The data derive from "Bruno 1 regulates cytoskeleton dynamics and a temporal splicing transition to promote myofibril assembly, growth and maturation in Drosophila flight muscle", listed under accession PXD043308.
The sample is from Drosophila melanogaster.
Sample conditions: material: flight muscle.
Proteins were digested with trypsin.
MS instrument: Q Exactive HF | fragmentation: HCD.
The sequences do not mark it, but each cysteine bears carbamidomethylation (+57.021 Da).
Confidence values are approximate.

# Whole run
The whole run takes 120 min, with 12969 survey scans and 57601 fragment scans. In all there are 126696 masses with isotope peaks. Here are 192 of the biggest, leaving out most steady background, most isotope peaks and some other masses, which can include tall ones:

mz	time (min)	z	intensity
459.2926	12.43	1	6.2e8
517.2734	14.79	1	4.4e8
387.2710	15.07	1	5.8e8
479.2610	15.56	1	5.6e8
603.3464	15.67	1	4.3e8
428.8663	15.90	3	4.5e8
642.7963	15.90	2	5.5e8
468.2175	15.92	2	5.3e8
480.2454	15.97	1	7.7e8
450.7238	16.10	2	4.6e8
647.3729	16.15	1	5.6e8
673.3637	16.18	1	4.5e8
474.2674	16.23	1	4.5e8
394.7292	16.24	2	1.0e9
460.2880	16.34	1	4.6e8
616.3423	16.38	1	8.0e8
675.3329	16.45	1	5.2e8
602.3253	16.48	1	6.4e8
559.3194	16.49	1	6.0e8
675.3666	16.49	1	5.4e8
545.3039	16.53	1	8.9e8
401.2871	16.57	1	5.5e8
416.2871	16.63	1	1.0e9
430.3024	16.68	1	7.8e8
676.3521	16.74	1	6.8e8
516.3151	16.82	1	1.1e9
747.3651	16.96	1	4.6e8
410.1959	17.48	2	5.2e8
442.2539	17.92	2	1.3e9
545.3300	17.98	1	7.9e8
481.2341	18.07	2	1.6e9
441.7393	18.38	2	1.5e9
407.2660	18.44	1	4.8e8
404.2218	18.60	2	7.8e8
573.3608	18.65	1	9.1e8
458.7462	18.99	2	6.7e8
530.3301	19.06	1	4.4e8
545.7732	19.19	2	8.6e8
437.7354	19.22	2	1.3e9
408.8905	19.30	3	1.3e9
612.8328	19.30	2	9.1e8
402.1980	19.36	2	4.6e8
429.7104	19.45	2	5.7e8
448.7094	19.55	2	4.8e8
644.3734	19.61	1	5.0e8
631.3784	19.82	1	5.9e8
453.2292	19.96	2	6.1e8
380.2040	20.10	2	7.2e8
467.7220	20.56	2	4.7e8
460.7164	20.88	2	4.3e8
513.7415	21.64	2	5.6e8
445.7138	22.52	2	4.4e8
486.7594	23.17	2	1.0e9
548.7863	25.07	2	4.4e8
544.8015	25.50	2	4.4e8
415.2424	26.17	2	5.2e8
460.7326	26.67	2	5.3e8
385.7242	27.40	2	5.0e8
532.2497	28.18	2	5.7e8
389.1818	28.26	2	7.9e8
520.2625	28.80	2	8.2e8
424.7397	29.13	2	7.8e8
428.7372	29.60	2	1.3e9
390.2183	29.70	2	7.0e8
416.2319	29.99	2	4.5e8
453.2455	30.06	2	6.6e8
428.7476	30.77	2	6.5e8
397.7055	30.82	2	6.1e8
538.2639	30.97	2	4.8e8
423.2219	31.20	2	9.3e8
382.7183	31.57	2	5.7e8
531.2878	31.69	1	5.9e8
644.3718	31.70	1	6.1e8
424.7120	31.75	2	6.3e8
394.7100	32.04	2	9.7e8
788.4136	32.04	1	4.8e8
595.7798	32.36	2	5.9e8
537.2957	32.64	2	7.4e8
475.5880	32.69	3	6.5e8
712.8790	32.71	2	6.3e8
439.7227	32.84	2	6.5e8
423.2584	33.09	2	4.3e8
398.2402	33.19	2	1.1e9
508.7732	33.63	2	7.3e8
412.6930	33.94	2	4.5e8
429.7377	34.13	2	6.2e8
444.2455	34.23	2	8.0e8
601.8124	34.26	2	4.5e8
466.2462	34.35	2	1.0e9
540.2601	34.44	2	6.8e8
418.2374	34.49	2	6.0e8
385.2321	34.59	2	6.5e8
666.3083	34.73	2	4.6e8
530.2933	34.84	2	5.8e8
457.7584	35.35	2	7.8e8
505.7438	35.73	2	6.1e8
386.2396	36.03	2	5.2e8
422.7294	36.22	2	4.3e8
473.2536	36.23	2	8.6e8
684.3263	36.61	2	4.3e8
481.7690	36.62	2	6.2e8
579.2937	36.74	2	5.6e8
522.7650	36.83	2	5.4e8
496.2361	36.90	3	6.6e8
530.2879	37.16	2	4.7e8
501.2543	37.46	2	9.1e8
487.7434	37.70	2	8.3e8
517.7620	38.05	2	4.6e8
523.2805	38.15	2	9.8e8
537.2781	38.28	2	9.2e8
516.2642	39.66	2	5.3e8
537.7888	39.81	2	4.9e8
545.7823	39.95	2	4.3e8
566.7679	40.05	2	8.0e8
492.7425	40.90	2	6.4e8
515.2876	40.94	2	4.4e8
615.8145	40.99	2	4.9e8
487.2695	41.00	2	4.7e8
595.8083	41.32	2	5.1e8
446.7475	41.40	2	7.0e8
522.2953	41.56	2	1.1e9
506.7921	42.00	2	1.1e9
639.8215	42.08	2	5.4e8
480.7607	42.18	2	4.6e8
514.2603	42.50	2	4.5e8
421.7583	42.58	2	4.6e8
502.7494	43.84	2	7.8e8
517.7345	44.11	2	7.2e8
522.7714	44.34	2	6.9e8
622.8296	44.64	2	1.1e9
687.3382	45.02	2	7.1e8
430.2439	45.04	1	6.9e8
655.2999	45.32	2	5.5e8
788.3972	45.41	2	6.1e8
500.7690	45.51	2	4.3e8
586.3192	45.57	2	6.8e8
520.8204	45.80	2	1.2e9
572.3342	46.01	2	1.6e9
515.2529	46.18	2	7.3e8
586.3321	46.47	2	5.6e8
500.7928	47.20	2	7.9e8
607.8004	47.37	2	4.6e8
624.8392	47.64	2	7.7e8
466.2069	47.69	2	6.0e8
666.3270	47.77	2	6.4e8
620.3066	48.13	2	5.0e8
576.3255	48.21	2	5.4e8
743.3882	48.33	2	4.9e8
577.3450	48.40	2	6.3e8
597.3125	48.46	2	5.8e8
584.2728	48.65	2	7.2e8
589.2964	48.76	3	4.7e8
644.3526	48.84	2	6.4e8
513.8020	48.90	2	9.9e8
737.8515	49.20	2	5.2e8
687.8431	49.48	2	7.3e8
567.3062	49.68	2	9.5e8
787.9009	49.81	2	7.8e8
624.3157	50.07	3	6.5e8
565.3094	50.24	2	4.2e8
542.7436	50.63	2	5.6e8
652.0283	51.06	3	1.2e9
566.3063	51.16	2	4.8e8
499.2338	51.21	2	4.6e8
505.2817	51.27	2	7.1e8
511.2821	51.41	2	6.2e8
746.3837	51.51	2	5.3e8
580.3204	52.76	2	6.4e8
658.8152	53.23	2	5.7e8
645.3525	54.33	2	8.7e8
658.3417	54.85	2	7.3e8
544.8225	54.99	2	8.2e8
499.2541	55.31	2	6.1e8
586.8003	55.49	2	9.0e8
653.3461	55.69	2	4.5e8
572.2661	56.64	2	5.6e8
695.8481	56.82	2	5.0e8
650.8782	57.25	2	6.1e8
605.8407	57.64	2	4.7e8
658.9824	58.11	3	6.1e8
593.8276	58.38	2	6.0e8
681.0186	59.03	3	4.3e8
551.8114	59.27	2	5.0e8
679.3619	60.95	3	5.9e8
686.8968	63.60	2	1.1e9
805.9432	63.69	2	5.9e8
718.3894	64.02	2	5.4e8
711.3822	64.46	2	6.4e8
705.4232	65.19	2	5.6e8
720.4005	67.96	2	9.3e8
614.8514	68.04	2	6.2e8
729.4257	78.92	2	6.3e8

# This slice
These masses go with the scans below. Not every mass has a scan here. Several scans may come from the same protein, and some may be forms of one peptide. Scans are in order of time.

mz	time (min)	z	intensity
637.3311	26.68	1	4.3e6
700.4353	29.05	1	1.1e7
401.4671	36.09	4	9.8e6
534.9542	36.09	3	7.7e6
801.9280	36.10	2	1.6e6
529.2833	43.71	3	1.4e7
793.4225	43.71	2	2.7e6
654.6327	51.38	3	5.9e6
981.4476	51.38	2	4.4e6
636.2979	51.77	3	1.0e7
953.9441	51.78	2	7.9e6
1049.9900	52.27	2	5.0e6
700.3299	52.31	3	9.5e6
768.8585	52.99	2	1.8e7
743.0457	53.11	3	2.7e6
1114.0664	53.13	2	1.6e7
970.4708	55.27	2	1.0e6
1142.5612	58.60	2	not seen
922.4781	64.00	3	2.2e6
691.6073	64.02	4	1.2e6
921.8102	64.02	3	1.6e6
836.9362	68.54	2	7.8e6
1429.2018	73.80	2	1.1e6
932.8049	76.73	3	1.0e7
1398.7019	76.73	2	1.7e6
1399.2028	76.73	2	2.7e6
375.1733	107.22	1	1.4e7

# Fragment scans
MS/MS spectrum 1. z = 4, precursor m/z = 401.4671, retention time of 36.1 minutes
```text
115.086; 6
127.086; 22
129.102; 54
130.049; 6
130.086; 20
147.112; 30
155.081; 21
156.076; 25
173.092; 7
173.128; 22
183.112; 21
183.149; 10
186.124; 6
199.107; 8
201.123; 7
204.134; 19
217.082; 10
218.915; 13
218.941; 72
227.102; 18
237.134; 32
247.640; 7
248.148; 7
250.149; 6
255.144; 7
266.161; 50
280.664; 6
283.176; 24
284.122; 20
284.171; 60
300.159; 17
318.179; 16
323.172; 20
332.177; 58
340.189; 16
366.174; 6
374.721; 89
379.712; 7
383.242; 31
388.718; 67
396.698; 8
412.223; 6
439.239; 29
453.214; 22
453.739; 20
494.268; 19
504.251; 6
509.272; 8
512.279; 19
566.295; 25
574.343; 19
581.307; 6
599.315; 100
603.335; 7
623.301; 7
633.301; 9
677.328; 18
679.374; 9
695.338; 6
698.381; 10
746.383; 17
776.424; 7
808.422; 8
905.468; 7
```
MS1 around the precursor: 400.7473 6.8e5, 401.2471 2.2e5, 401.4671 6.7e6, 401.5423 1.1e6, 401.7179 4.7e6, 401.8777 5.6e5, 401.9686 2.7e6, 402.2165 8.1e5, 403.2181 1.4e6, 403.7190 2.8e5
Peak annotations:
a(2)	127.086
y(1)-H2O	129.102
y(1)-NH3	130.086
y(1)	147.112
b(2)	155.081
GK internal	186.124
PE-CO internal	199.107
SE internal	217.082
PE internal	227.102
VH internal	237.134
y(4)-H2O(2+)	247.640
b(5)(2+)	255.144
y(2)-H2O	266.161
b(3)	283.176
PEG internal	284.122
y(2)	284.171
y(5)(2+)	300.159
b(7)-H2O(2+)	323.172
b(7)(2+)	332.177
EVH internal	366.174
b(8)-H2O(2+)	379.712
y(3)	383.242
b(8)(2+)	388.718
y(4)-H2O	494.268
b(5)	509.272
y(4)	512.279
b(6)	566.295
y(5)-H2O	581.307
y(5)	599.315
PEGPLE internal	623.301
y(6)	698.381
b(8)	776.424
b(9)	905.468
Candidates, best first:
* PGKPEGPLEVSEVHK	0.99
From: Bent, isoform I (bt, L0MN91)

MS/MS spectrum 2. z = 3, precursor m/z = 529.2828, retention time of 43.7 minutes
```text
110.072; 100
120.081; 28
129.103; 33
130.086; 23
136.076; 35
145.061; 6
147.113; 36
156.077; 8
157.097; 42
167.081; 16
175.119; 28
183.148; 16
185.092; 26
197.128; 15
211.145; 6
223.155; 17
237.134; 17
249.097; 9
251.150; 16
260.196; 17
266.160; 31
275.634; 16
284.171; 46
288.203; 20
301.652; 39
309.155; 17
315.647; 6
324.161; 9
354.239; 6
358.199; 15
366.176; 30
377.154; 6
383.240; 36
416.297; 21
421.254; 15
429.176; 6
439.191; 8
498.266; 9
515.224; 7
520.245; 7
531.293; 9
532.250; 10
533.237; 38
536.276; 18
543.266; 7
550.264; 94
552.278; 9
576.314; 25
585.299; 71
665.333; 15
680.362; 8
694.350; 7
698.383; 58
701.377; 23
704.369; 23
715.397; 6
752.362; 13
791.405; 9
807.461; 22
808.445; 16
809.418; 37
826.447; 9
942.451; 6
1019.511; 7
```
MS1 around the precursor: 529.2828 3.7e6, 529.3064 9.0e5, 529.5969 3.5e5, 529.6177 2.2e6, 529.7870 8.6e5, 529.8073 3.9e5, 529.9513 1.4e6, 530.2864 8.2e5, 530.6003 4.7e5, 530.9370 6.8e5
Peak annotations:
imm H	110.072
y(1)-H2O	129.103
y(1)-NH3	130.086
y(1)	147.113
a(2)	157.097
b(2)-H2O	167.081
PL-CO internal	183.148
b(2)	185.092
PL internal	211.145
VH internal	237.134
y(2)-H2O	266.160
y(2)	284.171
PPN internal	309.155
PPNG internal	366.176
y(3)	383.240
SDVH internal	439.191
y(4)	498.266
b(6)-H2O	532.250
b(6)-NH3	533.237
b(6)	550.264
PPNGPL internal	576.314
y(5)	585.299
y(6)	698.383
y(13)(2+)	701.377
y(7)-NH3	809.418
y(7)	826.447
Candidates, best first:
* PSPPNGPLQISDVHK	0.99
From: Bent, isoform I (bt, L0MN91)

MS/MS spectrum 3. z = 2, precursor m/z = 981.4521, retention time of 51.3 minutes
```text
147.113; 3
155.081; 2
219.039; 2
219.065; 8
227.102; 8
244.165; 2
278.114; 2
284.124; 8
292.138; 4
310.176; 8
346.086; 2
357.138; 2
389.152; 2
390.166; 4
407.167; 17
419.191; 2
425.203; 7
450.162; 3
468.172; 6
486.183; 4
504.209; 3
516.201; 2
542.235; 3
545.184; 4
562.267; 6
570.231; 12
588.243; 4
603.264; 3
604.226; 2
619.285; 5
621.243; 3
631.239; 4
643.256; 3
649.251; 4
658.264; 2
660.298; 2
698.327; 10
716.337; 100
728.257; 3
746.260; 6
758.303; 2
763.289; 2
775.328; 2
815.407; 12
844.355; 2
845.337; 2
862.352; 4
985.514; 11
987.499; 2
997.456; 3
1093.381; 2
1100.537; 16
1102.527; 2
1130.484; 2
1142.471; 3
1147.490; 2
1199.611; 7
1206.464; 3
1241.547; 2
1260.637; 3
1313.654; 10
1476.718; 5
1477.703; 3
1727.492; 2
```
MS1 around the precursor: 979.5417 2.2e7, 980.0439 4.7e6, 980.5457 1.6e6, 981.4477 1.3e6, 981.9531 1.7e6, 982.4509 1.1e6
Peak annotations:
y(1)	147.113
GP internal	155.081
PE internal	227.102
YN internal	278.114
GPE internal	284.124
y(2)	310.176
b(4)	357.138
PEY internal	390.166
PGHD internal	407.167
y(3)	425.203
b(5)-H2O	468.172
b(5)	486.183
PEYN internal	504.209
y(4)	562.267
PGHDY internal	570.231
y(5)	619.285
b(6)-H2O	631.239
b(6)	649.251
y(6)-H2O	698.327
y(6)	716.337
b(7)-NH3	746.260
b(7)	763.289
y(7)	815.407
b(8)-H2O	844.355
b(8)-NH3	845.337
b(8)	862.352
y(9)	985.514
y(10)	1100.537
b(11)	1147.490
y(11)	1199.611
y(12)	1313.654
y(13)	1476.718
Candidates, best first:
* SDGPEYNVDGLVPGHDYK	0.99
From: Bent, isoform I (bt, L0MN91)

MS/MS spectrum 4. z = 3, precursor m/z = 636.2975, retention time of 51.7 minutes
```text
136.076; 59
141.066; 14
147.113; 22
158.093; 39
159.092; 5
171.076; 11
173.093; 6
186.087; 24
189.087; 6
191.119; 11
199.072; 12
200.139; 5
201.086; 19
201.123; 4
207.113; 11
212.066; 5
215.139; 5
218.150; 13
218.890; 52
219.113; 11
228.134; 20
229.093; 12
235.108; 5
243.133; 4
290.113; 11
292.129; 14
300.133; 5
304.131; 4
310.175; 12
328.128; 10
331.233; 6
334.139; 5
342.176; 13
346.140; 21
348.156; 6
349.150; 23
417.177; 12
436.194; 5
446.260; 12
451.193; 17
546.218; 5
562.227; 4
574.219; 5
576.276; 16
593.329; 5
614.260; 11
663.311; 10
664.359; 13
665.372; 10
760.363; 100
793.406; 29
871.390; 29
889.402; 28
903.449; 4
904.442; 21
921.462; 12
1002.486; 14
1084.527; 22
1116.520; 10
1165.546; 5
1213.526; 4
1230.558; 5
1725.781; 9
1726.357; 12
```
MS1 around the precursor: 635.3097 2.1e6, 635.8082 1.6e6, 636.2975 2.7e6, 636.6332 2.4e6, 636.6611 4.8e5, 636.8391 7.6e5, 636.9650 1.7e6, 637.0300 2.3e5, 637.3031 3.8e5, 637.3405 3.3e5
Peak annotations:
imm Y	136.076
y(1)	147.113
a(2)	189.087
b(2)-H2O	199.072
y(2)	310.175
LNN internal	342.176
b(3)-H2O	346.140
FAE internal	348.156
b(4)-H2O	417.177
y(7)-H2O(2+)	436.194
EPSH internal	451.193
b(5)-H2O	546.218
y(4)	576.276
PSHEY internal	614.260
y(5)	663.311
y(6)	760.363
y(7)-H2O	871.390
y(7)	889.402
y(8)	1002.486
y(9)	1116.520
y(10)-NH3	1213.526
y(10)	1230.558
Candidates, best first:
* ESFAELNNLEPSHEYK	0.99
From: Bent, isoform I (bt, L0MN91)
Probably co-isolated: NAYQEAFDIAK [z=2] - b(2) 186.087, y(2) 218.150, y(3) 331.233, b(3) 349.150, y(4) 446.260, y(5) 593.329, y(7) 793.406, y(8) 921.462, y(9) 1084.527

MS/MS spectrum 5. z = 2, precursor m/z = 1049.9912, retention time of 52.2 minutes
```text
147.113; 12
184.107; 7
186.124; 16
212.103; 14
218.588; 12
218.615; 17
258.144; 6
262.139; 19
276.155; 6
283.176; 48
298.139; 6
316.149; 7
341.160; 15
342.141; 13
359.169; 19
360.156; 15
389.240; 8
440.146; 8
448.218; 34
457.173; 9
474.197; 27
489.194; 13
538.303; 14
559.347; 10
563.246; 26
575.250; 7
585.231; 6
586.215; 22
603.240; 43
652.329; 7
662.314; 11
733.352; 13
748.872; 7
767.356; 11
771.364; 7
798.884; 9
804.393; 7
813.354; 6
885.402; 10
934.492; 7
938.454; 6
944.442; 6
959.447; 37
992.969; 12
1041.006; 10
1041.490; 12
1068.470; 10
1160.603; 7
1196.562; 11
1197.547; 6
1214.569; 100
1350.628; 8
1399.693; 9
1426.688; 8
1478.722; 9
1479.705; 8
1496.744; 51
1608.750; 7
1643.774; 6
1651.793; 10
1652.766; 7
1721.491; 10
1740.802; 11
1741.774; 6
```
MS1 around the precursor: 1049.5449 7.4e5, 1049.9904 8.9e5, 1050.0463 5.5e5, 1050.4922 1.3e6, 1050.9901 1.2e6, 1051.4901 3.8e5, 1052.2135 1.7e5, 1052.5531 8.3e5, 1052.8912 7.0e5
Peak annotations:
y(1)	147.113
a(2)	184.107
GK internal	186.124
b(2)	212.103
y(2)	262.139
PGK internal	283.176
PEA internal	298.139
b(3)-H2O	341.160
b(3)-NH3	342.141
b(3)	359.169
PFD internal	360.156
y(3)	448.218
b(4)-NH3	457.173
b(4)	474.197
PFDE internal	489.194
y(4)	563.246
a(5)	575.250
b(5)-H2O	585.231
b(5)-NH3	586.215
b(5)	603.240
y(5)	662.314
y(6)	733.352
y(14)(2+)	748.872
y(15)-H2O(2+)	804.393
b(8)	885.402
y(17)(2+)	944.442
y(8)	959.447
y(18)(2+)	992.969
y(11)-H2O	1196.562
y(11)-NH3	1197.547
y(11)	1214.569
y(13)	1399.693
y(14)-H2O	1478.722
y(14)-NH3	1479.705
y(14)	1496.744
y(15)-NH3	1608.750
y(16)	1740.802
Candidates, best first:
* NPFDEPGKPGTPEAVDWDK	0.99
From: Bent, isoform I (bt, L0MN91)
Probably co-isolated: LSDLATAHEHTSYIGLLEK [z=2] - y(2) 276.155, b(3) 316.149, y(3) 389.240, y(5) 559.347, b(9) 938.454

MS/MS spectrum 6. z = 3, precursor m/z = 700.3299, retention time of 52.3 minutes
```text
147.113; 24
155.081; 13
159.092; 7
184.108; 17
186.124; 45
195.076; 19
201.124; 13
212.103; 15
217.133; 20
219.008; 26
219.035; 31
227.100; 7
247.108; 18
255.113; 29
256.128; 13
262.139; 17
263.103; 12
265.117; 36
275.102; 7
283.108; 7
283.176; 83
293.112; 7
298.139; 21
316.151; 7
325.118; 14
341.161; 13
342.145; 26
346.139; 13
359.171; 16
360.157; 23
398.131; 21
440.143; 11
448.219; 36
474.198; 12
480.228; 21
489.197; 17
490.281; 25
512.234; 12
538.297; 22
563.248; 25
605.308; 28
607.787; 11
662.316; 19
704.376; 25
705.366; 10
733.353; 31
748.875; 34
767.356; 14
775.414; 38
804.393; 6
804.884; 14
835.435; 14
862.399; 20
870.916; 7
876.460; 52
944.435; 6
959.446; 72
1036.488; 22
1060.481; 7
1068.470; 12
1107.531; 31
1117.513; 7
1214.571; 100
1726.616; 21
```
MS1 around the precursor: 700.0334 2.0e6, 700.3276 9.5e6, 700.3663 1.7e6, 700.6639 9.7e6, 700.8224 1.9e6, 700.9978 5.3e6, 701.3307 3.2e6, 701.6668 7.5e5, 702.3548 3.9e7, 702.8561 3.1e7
Same neutral mass as scan 5, in a different charge state and at about the same time. Recurring here: scan 5's y(3), y(4), y(5), y(6), y(8), y(11), y(14)(2+) and y(17)(2+).
Peak annotations:
y(1)	147.113
PG internal	155.081
imm W	159.092
a(2)	184.108
GK internal	186.124
b(2)-NH3	195.076
b(2)	212.103
EP internal	227.100
PGT internal	256.128
y(2)	262.139
FD internal	263.103
PGK internal	283.176
PEA internal	298.139
b(3)-H2O	341.161
b(3)-NH3	342.145
b(3)	359.171
PFD internal	360.157
y(3)	448.219
b(4)	474.198
y(8)(2+)	480.228
PFDE internal	489.197
PEAVD internal	512.234
PGKPGT internal	538.297
y(4)	563.248
y(11)(2+)	607.787
y(5)	662.316
y(6)	733.353
y(14)(2+)	748.875
y(15)-H2O(2+)	804.393
y(15)-NH3(2+)	804.884
y(7)	862.399
y(16)(2+)	870.916
y(17)(2+)	944.435
y(8)	959.446
y(9)	1060.481
y(10)	1117.513
y(11)	1214.571
Candidates, best first:
* NPFDEPGKPGTPEAVDWDK	0.99
From: Bent, isoform I (bt, L0MN91)
Probably co-isolated: EYACTAVDMIAR [z=2] - b(2) 293.112, y(4) 490.281, y(5) 605.308, y(6) 704.376, y(7) 775.414, y(8) 876.460, y(9) 1036.488, y(10) 1107.531

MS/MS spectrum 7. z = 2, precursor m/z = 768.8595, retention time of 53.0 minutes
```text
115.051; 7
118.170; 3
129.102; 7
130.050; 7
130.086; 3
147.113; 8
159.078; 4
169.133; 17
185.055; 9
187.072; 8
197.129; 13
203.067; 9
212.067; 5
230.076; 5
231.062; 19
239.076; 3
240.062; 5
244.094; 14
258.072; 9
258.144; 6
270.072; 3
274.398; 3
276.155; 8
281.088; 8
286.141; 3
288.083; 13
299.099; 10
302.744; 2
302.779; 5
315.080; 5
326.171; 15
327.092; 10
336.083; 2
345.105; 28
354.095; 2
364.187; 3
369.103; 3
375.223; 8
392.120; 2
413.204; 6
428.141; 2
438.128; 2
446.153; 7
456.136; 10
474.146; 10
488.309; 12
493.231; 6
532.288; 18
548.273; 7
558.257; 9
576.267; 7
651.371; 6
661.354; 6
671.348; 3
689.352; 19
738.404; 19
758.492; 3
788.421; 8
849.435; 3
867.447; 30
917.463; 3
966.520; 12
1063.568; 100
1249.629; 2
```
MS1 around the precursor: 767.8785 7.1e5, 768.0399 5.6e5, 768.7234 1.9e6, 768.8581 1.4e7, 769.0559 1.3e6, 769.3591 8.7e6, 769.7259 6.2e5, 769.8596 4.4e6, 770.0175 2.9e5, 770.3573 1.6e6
Peak annotations:
GG internal	115.051
y(1)-H2O	129.102
y(1)-NH3	130.086
y(1)	147.113
GE-CO internal	159.078
PV-CO internal	169.133
GE internal	187.072
PV internal	197.129
a(2)	203.067
DGG internal	230.076
b(2)	231.062
GGE internal	244.094
y(2)-H2O	258.144
b(3)-H2O	270.072
y(2)	276.155
b(3)	288.083
EPV internal	326.171
b(4)-H2O	327.092
b(4)	345.105
SYL internal	364.187
y(3)	375.223
PVES internal	413.204
a(5)	446.153
b(5)-H2O	456.136
b(5)	474.146
y(4)	488.309
ESYL internal	493.231
y(9)(2+)	532.288
PVESY internal	576.267
y(5)	651.371
PVESYL internal	689.352
y(6)	738.404
y(7)-H2O	849.435
y(7)	867.447
y(8)	966.520
y(9)	1063.568
y(11)	1249.629
Candidates, best first:
* DDGGEPVESYLVEK	0.99
From: Bent, isoform I (bt, L0MN91)

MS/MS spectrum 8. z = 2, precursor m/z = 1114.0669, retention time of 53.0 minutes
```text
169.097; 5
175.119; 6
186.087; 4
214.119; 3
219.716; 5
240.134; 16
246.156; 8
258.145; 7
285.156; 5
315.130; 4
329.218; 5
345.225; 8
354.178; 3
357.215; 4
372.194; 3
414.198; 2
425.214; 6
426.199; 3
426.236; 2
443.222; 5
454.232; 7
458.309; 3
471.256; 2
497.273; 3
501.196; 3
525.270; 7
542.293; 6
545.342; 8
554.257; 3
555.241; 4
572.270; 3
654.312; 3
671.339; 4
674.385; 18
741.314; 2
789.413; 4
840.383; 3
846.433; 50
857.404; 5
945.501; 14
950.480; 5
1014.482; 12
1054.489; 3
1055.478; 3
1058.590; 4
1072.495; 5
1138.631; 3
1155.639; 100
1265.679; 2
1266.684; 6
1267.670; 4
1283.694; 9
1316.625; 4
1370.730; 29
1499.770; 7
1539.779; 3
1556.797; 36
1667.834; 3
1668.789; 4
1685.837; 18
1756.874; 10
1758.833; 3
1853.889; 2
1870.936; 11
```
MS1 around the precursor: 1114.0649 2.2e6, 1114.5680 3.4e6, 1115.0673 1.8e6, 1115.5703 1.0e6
Peak annotations:
b(2)-H2O	169.097
y(1)	175.119
NA internal	186.087
VN internal	214.119
b(3)-H2O	240.134
y(2)	246.156
b(3)	258.145
AVN internal	285.156
NAE internal	315.130
a(4)	329.218
y(3)	345.225
b(4)	357.215
VNAE internal	414.198
SQPL internal	426.236
b(5)-NH3	454.232
y(4)	458.309
b(5)	471.256
b(6)-NH3	525.270
b(6)	542.293
y(5)	545.342
b(7)-NH3	654.312
b(7)	671.339
y(6)	674.385
y(7)	789.413
b(9)-NH3	840.383
y(8)	846.433
b(9)	857.404
y(9)	945.501
b(11)-H2O	1054.489
b(11)-NH3	1055.478
y(10)	1058.590
b(11)	1072.495
y(11)	1155.639
y(12)-H2O	1265.679
y(12)-NH3	1266.684
y(12)	1283.694
y(13)	1370.730
y(14)	1499.770
y(15)-NH3	1539.779
y(15)	1556.797
y(16)-H2O	1667.834
y(16)	1685.837
y(17)	1756.874
y(18)-NH3	1853.889
y(18)	1870.936
Candidates, best first:
* VSAVNAEGESQPLVGDESIVAR	0.99
From: Bent, isoform I (bt, L0MN91)

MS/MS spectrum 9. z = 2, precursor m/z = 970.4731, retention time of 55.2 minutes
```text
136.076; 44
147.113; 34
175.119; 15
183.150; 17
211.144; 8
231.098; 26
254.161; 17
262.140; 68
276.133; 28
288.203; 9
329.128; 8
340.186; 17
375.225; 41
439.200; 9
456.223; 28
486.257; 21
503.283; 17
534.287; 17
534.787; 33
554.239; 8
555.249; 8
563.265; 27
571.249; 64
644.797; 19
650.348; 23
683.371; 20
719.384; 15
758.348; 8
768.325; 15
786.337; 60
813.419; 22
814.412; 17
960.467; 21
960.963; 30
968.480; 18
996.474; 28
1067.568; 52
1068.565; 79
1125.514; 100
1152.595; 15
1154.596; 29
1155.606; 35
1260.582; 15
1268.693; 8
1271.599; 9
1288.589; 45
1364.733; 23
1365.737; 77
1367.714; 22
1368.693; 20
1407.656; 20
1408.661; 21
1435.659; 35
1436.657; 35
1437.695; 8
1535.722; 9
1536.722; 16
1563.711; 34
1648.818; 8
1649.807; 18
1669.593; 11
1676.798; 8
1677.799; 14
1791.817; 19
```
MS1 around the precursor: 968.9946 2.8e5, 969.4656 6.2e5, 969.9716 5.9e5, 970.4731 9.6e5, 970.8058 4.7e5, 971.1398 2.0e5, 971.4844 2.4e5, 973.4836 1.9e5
Peak annotations:
imm Y	136.076
y(1)	147.113
PI-CO internal	183.150
PI internal	211.144
b(2)	254.161
y(2)	262.140
FQ internal	276.133
PIE internal	340.186
y(3)	375.225
b(4)-NH3	439.200
b(4)	456.223
y(4)-NH3	486.257
y(4)	503.283
b(11)(2+)	563.265
b(5)	571.249
b(12)(2+)	644.797
y(5)	650.348
a(8)	758.348
b(8)-H2O	768.325
b(8)	786.337
y(6)	813.419
prec-H2O(2+)	960.467
prec-NH3(2+)	960.963
a(10)	968.480
b(10)	996.474
b(11)	1125.514
y(9)	1152.595
a(12)	1260.582
b(12)	1288.589
a(13)	1407.656
a(13) iso1	1408.661
b(13)	1435.659
b(13) iso1	1436.657
a(14)	1535.722
a(14) iso1	1536.722
b(14)	1563.711
b(15)	1676.798
b(15) iso1	1677.799
b(16)	1791.817
Candidates, best first:
* RPSDDGGTPIEYFQIDK as its M+2 isotope	0.99
From: Bent, isoform I (bt, L0MN91)

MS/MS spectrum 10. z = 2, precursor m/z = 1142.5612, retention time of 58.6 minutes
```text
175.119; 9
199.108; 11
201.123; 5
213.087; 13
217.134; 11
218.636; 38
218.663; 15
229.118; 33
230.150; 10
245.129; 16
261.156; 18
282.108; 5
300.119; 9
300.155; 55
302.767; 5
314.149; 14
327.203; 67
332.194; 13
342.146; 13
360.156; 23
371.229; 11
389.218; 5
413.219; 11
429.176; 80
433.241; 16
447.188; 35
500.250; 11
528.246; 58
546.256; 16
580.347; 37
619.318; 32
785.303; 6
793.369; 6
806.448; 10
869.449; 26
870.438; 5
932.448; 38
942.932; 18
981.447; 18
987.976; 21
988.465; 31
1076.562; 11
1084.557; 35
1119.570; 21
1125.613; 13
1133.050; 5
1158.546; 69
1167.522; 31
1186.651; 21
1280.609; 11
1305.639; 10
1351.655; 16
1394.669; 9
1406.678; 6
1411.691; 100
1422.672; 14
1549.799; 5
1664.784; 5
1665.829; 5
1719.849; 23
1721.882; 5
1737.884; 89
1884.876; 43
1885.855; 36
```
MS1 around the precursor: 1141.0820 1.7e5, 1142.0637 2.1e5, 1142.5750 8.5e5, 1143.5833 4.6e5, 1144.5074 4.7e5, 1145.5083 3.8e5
Peak annotations:
PT internal	199.108
b(2)	213.087
PF-CO internal	217.134
TK internal	230.150
PF internal	245.129
y(2)	261.156
PTK internal	327.203
y(3)	332.194
b(3)-H2O	342.146
b(3)	360.156
b(4)-H2O	429.176
y(4)	433.241
b(4)	447.188
b(5)-H2O	528.246
b(5)	546.256
PTKPGV internal	580.347
y(5)	619.318
y(16)(2+)	869.449
y(8)	932.448
y(20)(2+)	1084.557
y(10)	1158.546
y(13)-NH3	1394.669
y(13)	1411.691
b(15)	1549.799
y(16)	1737.884
Candidates, best first:
* DPFSVPTKPGVPEPTDWTANK as its M+1 isotope	0.90
From: Bent, isoform I (bt, L0MN91)

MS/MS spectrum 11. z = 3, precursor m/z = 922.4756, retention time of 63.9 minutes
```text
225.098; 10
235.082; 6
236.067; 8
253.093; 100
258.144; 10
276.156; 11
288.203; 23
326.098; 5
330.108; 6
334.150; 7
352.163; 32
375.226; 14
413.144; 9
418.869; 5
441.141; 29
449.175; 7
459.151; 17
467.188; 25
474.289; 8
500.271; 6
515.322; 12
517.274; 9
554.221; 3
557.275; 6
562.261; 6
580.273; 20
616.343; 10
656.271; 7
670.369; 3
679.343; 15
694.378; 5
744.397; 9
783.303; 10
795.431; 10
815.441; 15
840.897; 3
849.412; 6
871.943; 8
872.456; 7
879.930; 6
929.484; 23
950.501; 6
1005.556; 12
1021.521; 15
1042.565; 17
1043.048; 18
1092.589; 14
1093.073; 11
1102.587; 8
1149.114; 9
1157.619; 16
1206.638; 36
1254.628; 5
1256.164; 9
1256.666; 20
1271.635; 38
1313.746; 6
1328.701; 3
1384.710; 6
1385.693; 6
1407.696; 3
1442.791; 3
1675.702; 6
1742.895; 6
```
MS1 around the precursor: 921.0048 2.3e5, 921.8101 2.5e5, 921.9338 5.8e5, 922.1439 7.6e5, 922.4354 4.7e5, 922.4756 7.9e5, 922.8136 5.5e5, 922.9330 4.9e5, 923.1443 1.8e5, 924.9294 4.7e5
Peak annotations:
a(2)	225.098
b(2)-H2O	235.082
b(2)	253.093
y(2)-H2O	258.144
y(2)	276.156
b(3)-H2O	334.150
b(3)	352.163
y(3)	375.226
b(4)-H2O	449.175
b(4)	467.188
y(4)	474.289
b(5)-H2O	562.261
b(5)	580.273
b(6)	679.343
y(6)	694.378
y(7)	795.431
y(17)(2+)	871.943
b(16)(2+)	879.930
y(9)	1005.556
b(8)	1021.521
y(19)(2+)	1043.048
y(10)	1092.589
y(21)(2+)	1149.114
y(12)	1206.638
y(23)(2+)	1256.164
y(23)(2+) iso1	1256.666
b(11)	1328.701
y(17)	1742.895
Candidates, best first:
* DHVDLVWRPPINDGGSPITGYVVEK as its M+2 isotope	0.99
From: Bent, isoform I (bt, L0MN91)

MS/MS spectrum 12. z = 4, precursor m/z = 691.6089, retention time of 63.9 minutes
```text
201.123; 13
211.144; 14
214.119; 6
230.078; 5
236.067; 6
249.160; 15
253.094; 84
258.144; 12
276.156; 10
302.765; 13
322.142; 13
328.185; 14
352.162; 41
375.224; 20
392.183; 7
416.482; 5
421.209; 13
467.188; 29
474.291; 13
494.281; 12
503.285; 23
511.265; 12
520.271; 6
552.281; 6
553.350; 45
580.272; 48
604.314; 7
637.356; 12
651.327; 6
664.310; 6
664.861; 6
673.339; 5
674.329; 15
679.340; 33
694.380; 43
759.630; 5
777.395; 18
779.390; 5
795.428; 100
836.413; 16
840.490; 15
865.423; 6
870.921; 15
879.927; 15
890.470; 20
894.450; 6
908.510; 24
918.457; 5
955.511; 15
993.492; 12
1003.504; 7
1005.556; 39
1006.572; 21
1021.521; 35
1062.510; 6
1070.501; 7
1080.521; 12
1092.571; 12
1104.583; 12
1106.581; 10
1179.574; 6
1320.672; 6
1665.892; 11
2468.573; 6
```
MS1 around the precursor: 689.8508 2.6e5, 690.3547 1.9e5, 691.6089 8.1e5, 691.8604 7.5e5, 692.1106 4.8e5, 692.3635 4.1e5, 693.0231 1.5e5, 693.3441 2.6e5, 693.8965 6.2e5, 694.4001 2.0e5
Peak annotations:
PI internal	211.144
ND internal	230.078
b(2)	253.094
y(2)-H2O	258.144
y(2)	276.156
TGY internal	322.142
VDL internal	328.185
b(3)	352.162
y(3)	375.224
TGYV internal	421.209
b(4)	467.188
y(4)	474.291
y(9)-H2O(2+)	494.281
y(9)(2+)	503.285
b(8)(2+)	511.265
a(5)	552.281
b(5)	580.272
y(5)	637.356
b(11)(2+)	664.861
b(6)	679.340
y(6)	694.380
b(13)(2+)	779.390
y(7)	795.428
b(15)(2+)	836.413
b(7)	865.423
b(16)-H2O(2+)	870.921
b(16)(2+)	879.927
y(8)	908.510
b(8)-H2O	1003.504
y(9)	1005.556
b(8)	1021.521
y(20)(2+)	1092.571
Candidates, best first:
* DHVDLVWRPPINDGGSPITGYVVEK	0.99
From: Bent, isoform I (bt, L0MN91)

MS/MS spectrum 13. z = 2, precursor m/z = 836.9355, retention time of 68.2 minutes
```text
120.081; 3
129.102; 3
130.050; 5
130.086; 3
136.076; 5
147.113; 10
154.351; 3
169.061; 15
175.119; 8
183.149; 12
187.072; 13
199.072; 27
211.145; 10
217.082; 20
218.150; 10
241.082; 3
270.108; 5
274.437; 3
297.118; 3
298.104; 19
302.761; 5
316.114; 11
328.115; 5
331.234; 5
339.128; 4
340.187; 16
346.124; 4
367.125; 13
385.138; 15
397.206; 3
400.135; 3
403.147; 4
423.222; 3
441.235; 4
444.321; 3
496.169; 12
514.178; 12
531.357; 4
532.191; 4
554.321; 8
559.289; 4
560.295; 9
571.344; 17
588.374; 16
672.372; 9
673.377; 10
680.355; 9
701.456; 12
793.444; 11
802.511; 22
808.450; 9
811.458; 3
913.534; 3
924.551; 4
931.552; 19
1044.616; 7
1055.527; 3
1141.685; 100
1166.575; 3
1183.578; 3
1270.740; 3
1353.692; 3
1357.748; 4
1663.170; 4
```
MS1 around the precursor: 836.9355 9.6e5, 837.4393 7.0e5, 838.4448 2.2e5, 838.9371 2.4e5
Peak annotations:
y(1)-H2O	129.102
y(1)-NH3	130.086
y(1)	147.113
b(2)-H2O	169.061
PL-CO internal	183.149
b(2)	187.072
ES-H2O internal	199.072
PL internal	211.145
ES internal	217.082
y(2)	218.150
b(3)-H2O	298.104
b(3)	316.114
ESE-H2O internal	328.115
y(3)	331.234
EPL internal	340.187
ESE internal	346.124
b(4)-H2O	385.138
b(4)	403.147
PLET internal	441.235
y(4)	444.321
b(5)-H2O	514.178
y(5)	531.357
b(5)	532.191
PLETL internal	554.321
y(11)(2+)	571.344
y(6)	588.374
y(7)	701.456
y(8)	802.511
y(9)-H2O	913.534
y(9)	931.552
y(10)	1044.616
y(11)	1141.685
y(12)	1270.740
y(13)	1357.748
Candidates, best first:
* EGESEPLETLGSIIAK	0.99
From: Bent, isoform I (bt, L0MN91)

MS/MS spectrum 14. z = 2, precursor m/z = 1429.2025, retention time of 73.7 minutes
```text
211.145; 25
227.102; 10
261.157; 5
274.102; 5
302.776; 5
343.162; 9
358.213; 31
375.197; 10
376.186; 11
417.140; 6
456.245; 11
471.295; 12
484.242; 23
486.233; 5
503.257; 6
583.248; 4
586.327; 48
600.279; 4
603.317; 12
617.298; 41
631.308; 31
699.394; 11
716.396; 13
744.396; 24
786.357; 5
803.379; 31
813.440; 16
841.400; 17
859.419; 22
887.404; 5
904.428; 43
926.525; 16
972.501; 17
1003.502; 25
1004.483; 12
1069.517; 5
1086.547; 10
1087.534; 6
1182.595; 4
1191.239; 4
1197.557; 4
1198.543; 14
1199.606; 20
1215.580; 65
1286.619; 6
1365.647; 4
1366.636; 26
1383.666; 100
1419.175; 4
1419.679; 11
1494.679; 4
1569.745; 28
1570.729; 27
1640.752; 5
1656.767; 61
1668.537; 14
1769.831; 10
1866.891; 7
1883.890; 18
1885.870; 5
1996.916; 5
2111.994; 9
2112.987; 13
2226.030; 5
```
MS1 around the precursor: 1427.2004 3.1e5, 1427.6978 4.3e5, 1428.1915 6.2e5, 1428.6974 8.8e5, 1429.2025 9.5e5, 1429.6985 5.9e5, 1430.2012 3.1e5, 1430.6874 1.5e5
Peak annotations:
PI internal	211.145
EP internal	227.102
y(2)	261.157
b(3)	274.102
DIN internal	343.162
PIF internal	358.213
y(3)	375.197
FLD internal	376.186
a(5)	456.245
PIFL internal	471.295
b(5)	484.242
y(4)-NH3	486.233
y(4)	503.257
PIFLD internal	586.327
y(5)-NH3	600.279
a(6)	603.317
y(5)	617.298
b(6)	631.308
a(7)	716.396
b(7)	744.396
y(6)-NH3	786.357
y(6)	803.379
b(8)-H2O	841.400
b(8)	859.419
y(7)-NH3	887.404
y(7)	904.428
b(9)	972.501
y(8)	1003.502
b(10)-NH3	1069.517
b(10)	1086.547
b(11)-NH3	1182.595
y(10)-H2O	1197.557
y(10)-NH3	1198.543
y(10)	1215.580
y(11)	1286.619
y(12)-H2O	1365.647
y(12)-NH3	1366.636
y(12)	1383.666
prec-H2O(2+)	1419.175
prec-NH3(2+)	1419.679
y(13)-H2O	1494.679
y(14)	1569.745
y(15)	1656.767
y(16)	1769.831
y(17)-NH3	1866.891
y(17)	1883.890
y(19)	2111.994
y(19) iso1	2112.987
Candidates, best first:
* SGEPIFLDINISGEPAPDVTWNQNNK as its M+2 isotope	0.99
From: Bent, isoform I (bt, L0MN91)

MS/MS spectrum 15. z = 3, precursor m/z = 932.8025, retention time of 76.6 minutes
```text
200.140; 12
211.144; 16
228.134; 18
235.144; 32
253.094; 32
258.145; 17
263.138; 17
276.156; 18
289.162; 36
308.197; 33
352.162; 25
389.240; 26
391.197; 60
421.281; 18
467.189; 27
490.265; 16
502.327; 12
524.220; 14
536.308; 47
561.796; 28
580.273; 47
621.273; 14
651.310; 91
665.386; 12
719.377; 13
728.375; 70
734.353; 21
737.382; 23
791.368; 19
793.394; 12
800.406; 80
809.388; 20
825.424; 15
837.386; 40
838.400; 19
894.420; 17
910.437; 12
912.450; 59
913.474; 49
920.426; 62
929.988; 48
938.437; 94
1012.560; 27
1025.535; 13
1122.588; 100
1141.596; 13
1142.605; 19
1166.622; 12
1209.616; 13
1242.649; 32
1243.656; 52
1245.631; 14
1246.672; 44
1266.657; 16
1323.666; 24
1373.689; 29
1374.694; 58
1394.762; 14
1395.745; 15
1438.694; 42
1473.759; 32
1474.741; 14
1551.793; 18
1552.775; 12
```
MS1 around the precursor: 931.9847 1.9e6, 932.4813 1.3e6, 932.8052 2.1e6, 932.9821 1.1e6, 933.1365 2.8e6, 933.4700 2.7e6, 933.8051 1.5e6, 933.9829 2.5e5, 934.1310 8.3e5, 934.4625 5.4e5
Peak annotations:
PL internal	211.144
b(2)	253.094
y(2)-H2O	258.145
y(2)	276.156
PPL internal	308.197
b(3)	352.162
y(3)	389.240
PPLI internal	421.281
b(4)	467.189
y(4)	502.327
ISCY internal	524.220
PPLID internal	536.308
y(9)(2+)	561.796
b(5)	580.273
PISCY internal	621.273
b(6)	651.310
y(5)	665.386
b(13)-H2O(2+)	728.375
PISCYI internal	734.353
b(13)(2+)	737.382
y(6)	825.424
b(7)	837.386
a(8)	910.437
y(7)	912.450
b(8)-H2O	920.426
y(17)(2+)	929.988
b(8)	938.437
y(8)	1025.535
y(9)	1122.588
y(10)	1209.616
b(11)	1245.631
y(11)	1266.657
y(12)	1323.666
y(13)	1438.694
y(14)	1551.793
Candidates, best first:
* DHVDLAWTPPLIDGGSPISCYIIEK	0.99
From: Bent, isoform I (bt, L0MN91)
Probably co-isolated: YVQVMTEVLPWLDNR [z=2] - b(2) 263.138, y(2) 289.162, b(3) 391.197, b(4) 490.265, y(6) 800.406, y(8) 1012.560, y(9) 1141.596, y(10) 1242.649, y(11) 1373.689

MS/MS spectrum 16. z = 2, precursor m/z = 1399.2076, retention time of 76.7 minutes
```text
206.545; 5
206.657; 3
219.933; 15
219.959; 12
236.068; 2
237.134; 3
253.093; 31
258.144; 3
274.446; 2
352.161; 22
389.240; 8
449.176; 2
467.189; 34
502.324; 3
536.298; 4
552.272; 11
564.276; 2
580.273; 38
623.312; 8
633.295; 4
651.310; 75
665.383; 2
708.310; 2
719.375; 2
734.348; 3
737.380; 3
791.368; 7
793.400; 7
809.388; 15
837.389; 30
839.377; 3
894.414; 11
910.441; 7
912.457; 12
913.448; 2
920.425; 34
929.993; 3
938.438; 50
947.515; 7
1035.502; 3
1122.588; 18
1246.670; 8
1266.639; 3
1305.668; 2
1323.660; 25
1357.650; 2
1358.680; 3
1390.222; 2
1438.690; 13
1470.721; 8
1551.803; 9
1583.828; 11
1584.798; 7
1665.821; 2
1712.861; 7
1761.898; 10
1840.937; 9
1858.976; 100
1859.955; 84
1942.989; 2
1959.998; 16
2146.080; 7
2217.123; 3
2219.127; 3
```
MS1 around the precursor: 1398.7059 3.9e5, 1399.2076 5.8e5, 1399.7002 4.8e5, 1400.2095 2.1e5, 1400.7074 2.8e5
Peak annotations:
HV internal	237.134
b(2)	253.093
y(2)-H2O	258.144
b(3)	352.161
y(3)	389.240
b(4)-H2O	449.176
b(4)	467.189
y(4)	502.324
b(5)	580.273
a(6)	623.312
b(6)-H2O	633.295
b(6)	651.310
y(5)	665.383
b(13)(2+)	737.380
b(7)	837.389
a(8)	910.441
y(7)	912.457
b(8)-H2O	920.425
y(17)(2+)	929.993
b(8)	938.438
y(9)	1122.588
y(11)	1266.639
y(12)	1323.660
y(13)	1438.690
y(16)	1761.898
y(17)-H2O	1840.937
y(17)	1858.976
y(18)-NH3	1942.989
y(18)	1959.998
y(19)	2146.080
y(20)	2217.123
Candidates, best first:
* DHVDLAWTPPLIDGGSPISCYIIEK as its M+1 isotope	0.99
From: Bent, isoform I (bt, L0MN91)

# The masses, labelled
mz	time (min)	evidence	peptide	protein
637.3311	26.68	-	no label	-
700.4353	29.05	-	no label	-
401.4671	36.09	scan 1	PGKPEGPLEVSEVHK	Bent, isoform I (L0MN91)
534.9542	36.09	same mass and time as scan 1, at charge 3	PGKPEGPLEVSEVHK	Bent, isoform I (L0MN91)
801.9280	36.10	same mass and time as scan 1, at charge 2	PGKPEGPLEVSEVHK	Bent, isoform I (L0MN91)
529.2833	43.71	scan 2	PSPPNGPLQISDVHK	Bent, isoform I (L0MN91)
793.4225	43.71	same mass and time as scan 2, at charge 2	PSPPNGPLQISDVHK	Bent, isoform I (L0MN91)
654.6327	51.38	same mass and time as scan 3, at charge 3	SDGPEYNVDGLVPGHDYK	Bent, isoform I (L0MN91)
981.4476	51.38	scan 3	SDGPEYNVDGLVPGHDYK	Bent, isoform I (L0MN91)
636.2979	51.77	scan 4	ESFAELNNLEPSHEYK	Bent, isoform I (L0MN91)
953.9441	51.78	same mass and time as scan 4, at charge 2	ESFAELNNLEPSHEYK	Bent, isoform I (L0MN91)
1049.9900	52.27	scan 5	NPFDEPGKPGTPEAVDWDK	Bent, isoform I (L0MN91)
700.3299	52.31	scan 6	NPFDEPGKPGTPEAVDWDK	Bent, isoform I (L0MN91)
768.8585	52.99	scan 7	DDGGEPVESYLVEK	Bent, isoform I (L0MN91)
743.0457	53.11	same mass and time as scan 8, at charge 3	VSAVNAEGESQPLVGDESIVAR	Bent, isoform I (L0MN91)
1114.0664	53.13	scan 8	VSAVNAEGESQPLVGDESIVAR	Bent, isoform I (L0MN91)
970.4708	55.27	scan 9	RPSDDGGTPIEYFQIDK as its M+2 isotope	Bent, isoform I (L0MN91)
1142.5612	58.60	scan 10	DPFSVPTKPGVPEPTDWTANK as its M+1 isotope	Bent, isoform I (L0MN91)
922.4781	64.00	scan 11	DHVDLVWRPPINDGGSPITGYVVEK as its M+2 isotope	Bent, isoform I (L0MN91)
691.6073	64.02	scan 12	DHVDLVWRPPINDGGSPITGYVVEK	Bent, isoform I (L0MN91)
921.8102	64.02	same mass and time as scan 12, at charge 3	DHVDLVWRPPINDGGSPITGYVVEK	Bent, isoform I (L0MN91)
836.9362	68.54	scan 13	EGESEPLETLGSIIAK	Bent, isoform I (L0MN91)
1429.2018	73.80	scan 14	SGEPIFLDINISGEPAPDVTWNQNNK as its M+2 isotope	Bent, isoform I (L0MN91)
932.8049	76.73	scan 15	DHVDLAWTPPLIDGGSPISCYIIEK	Bent, isoform I (L0MN91)
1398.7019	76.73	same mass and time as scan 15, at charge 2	DHVDLAWTPPLIDGGSPISCYIIEK	Bent, isoform I (L0MN91)
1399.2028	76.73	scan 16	DHVDLAWTPPLIDGGSPISCYIIEK as its M+1 isotope	Bent, isoform I (L0MN91)
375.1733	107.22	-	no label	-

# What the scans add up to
- Scans 1, 2, 3, 4, 5, 6, 7, 8, 9, 10, 11, 12, 13, 14, 15 and 16: 13 peptides of Bent, isoform I (bt, L0MN91). These scans cover residues 4173-4188, 4213-4256, 4337-4362, 4417-4431, 4443-4456, 4470-4487, 4496-4532, 4712-4726, 4735-4751, 4785-4806 and 4826-4850 of its 8866 residues.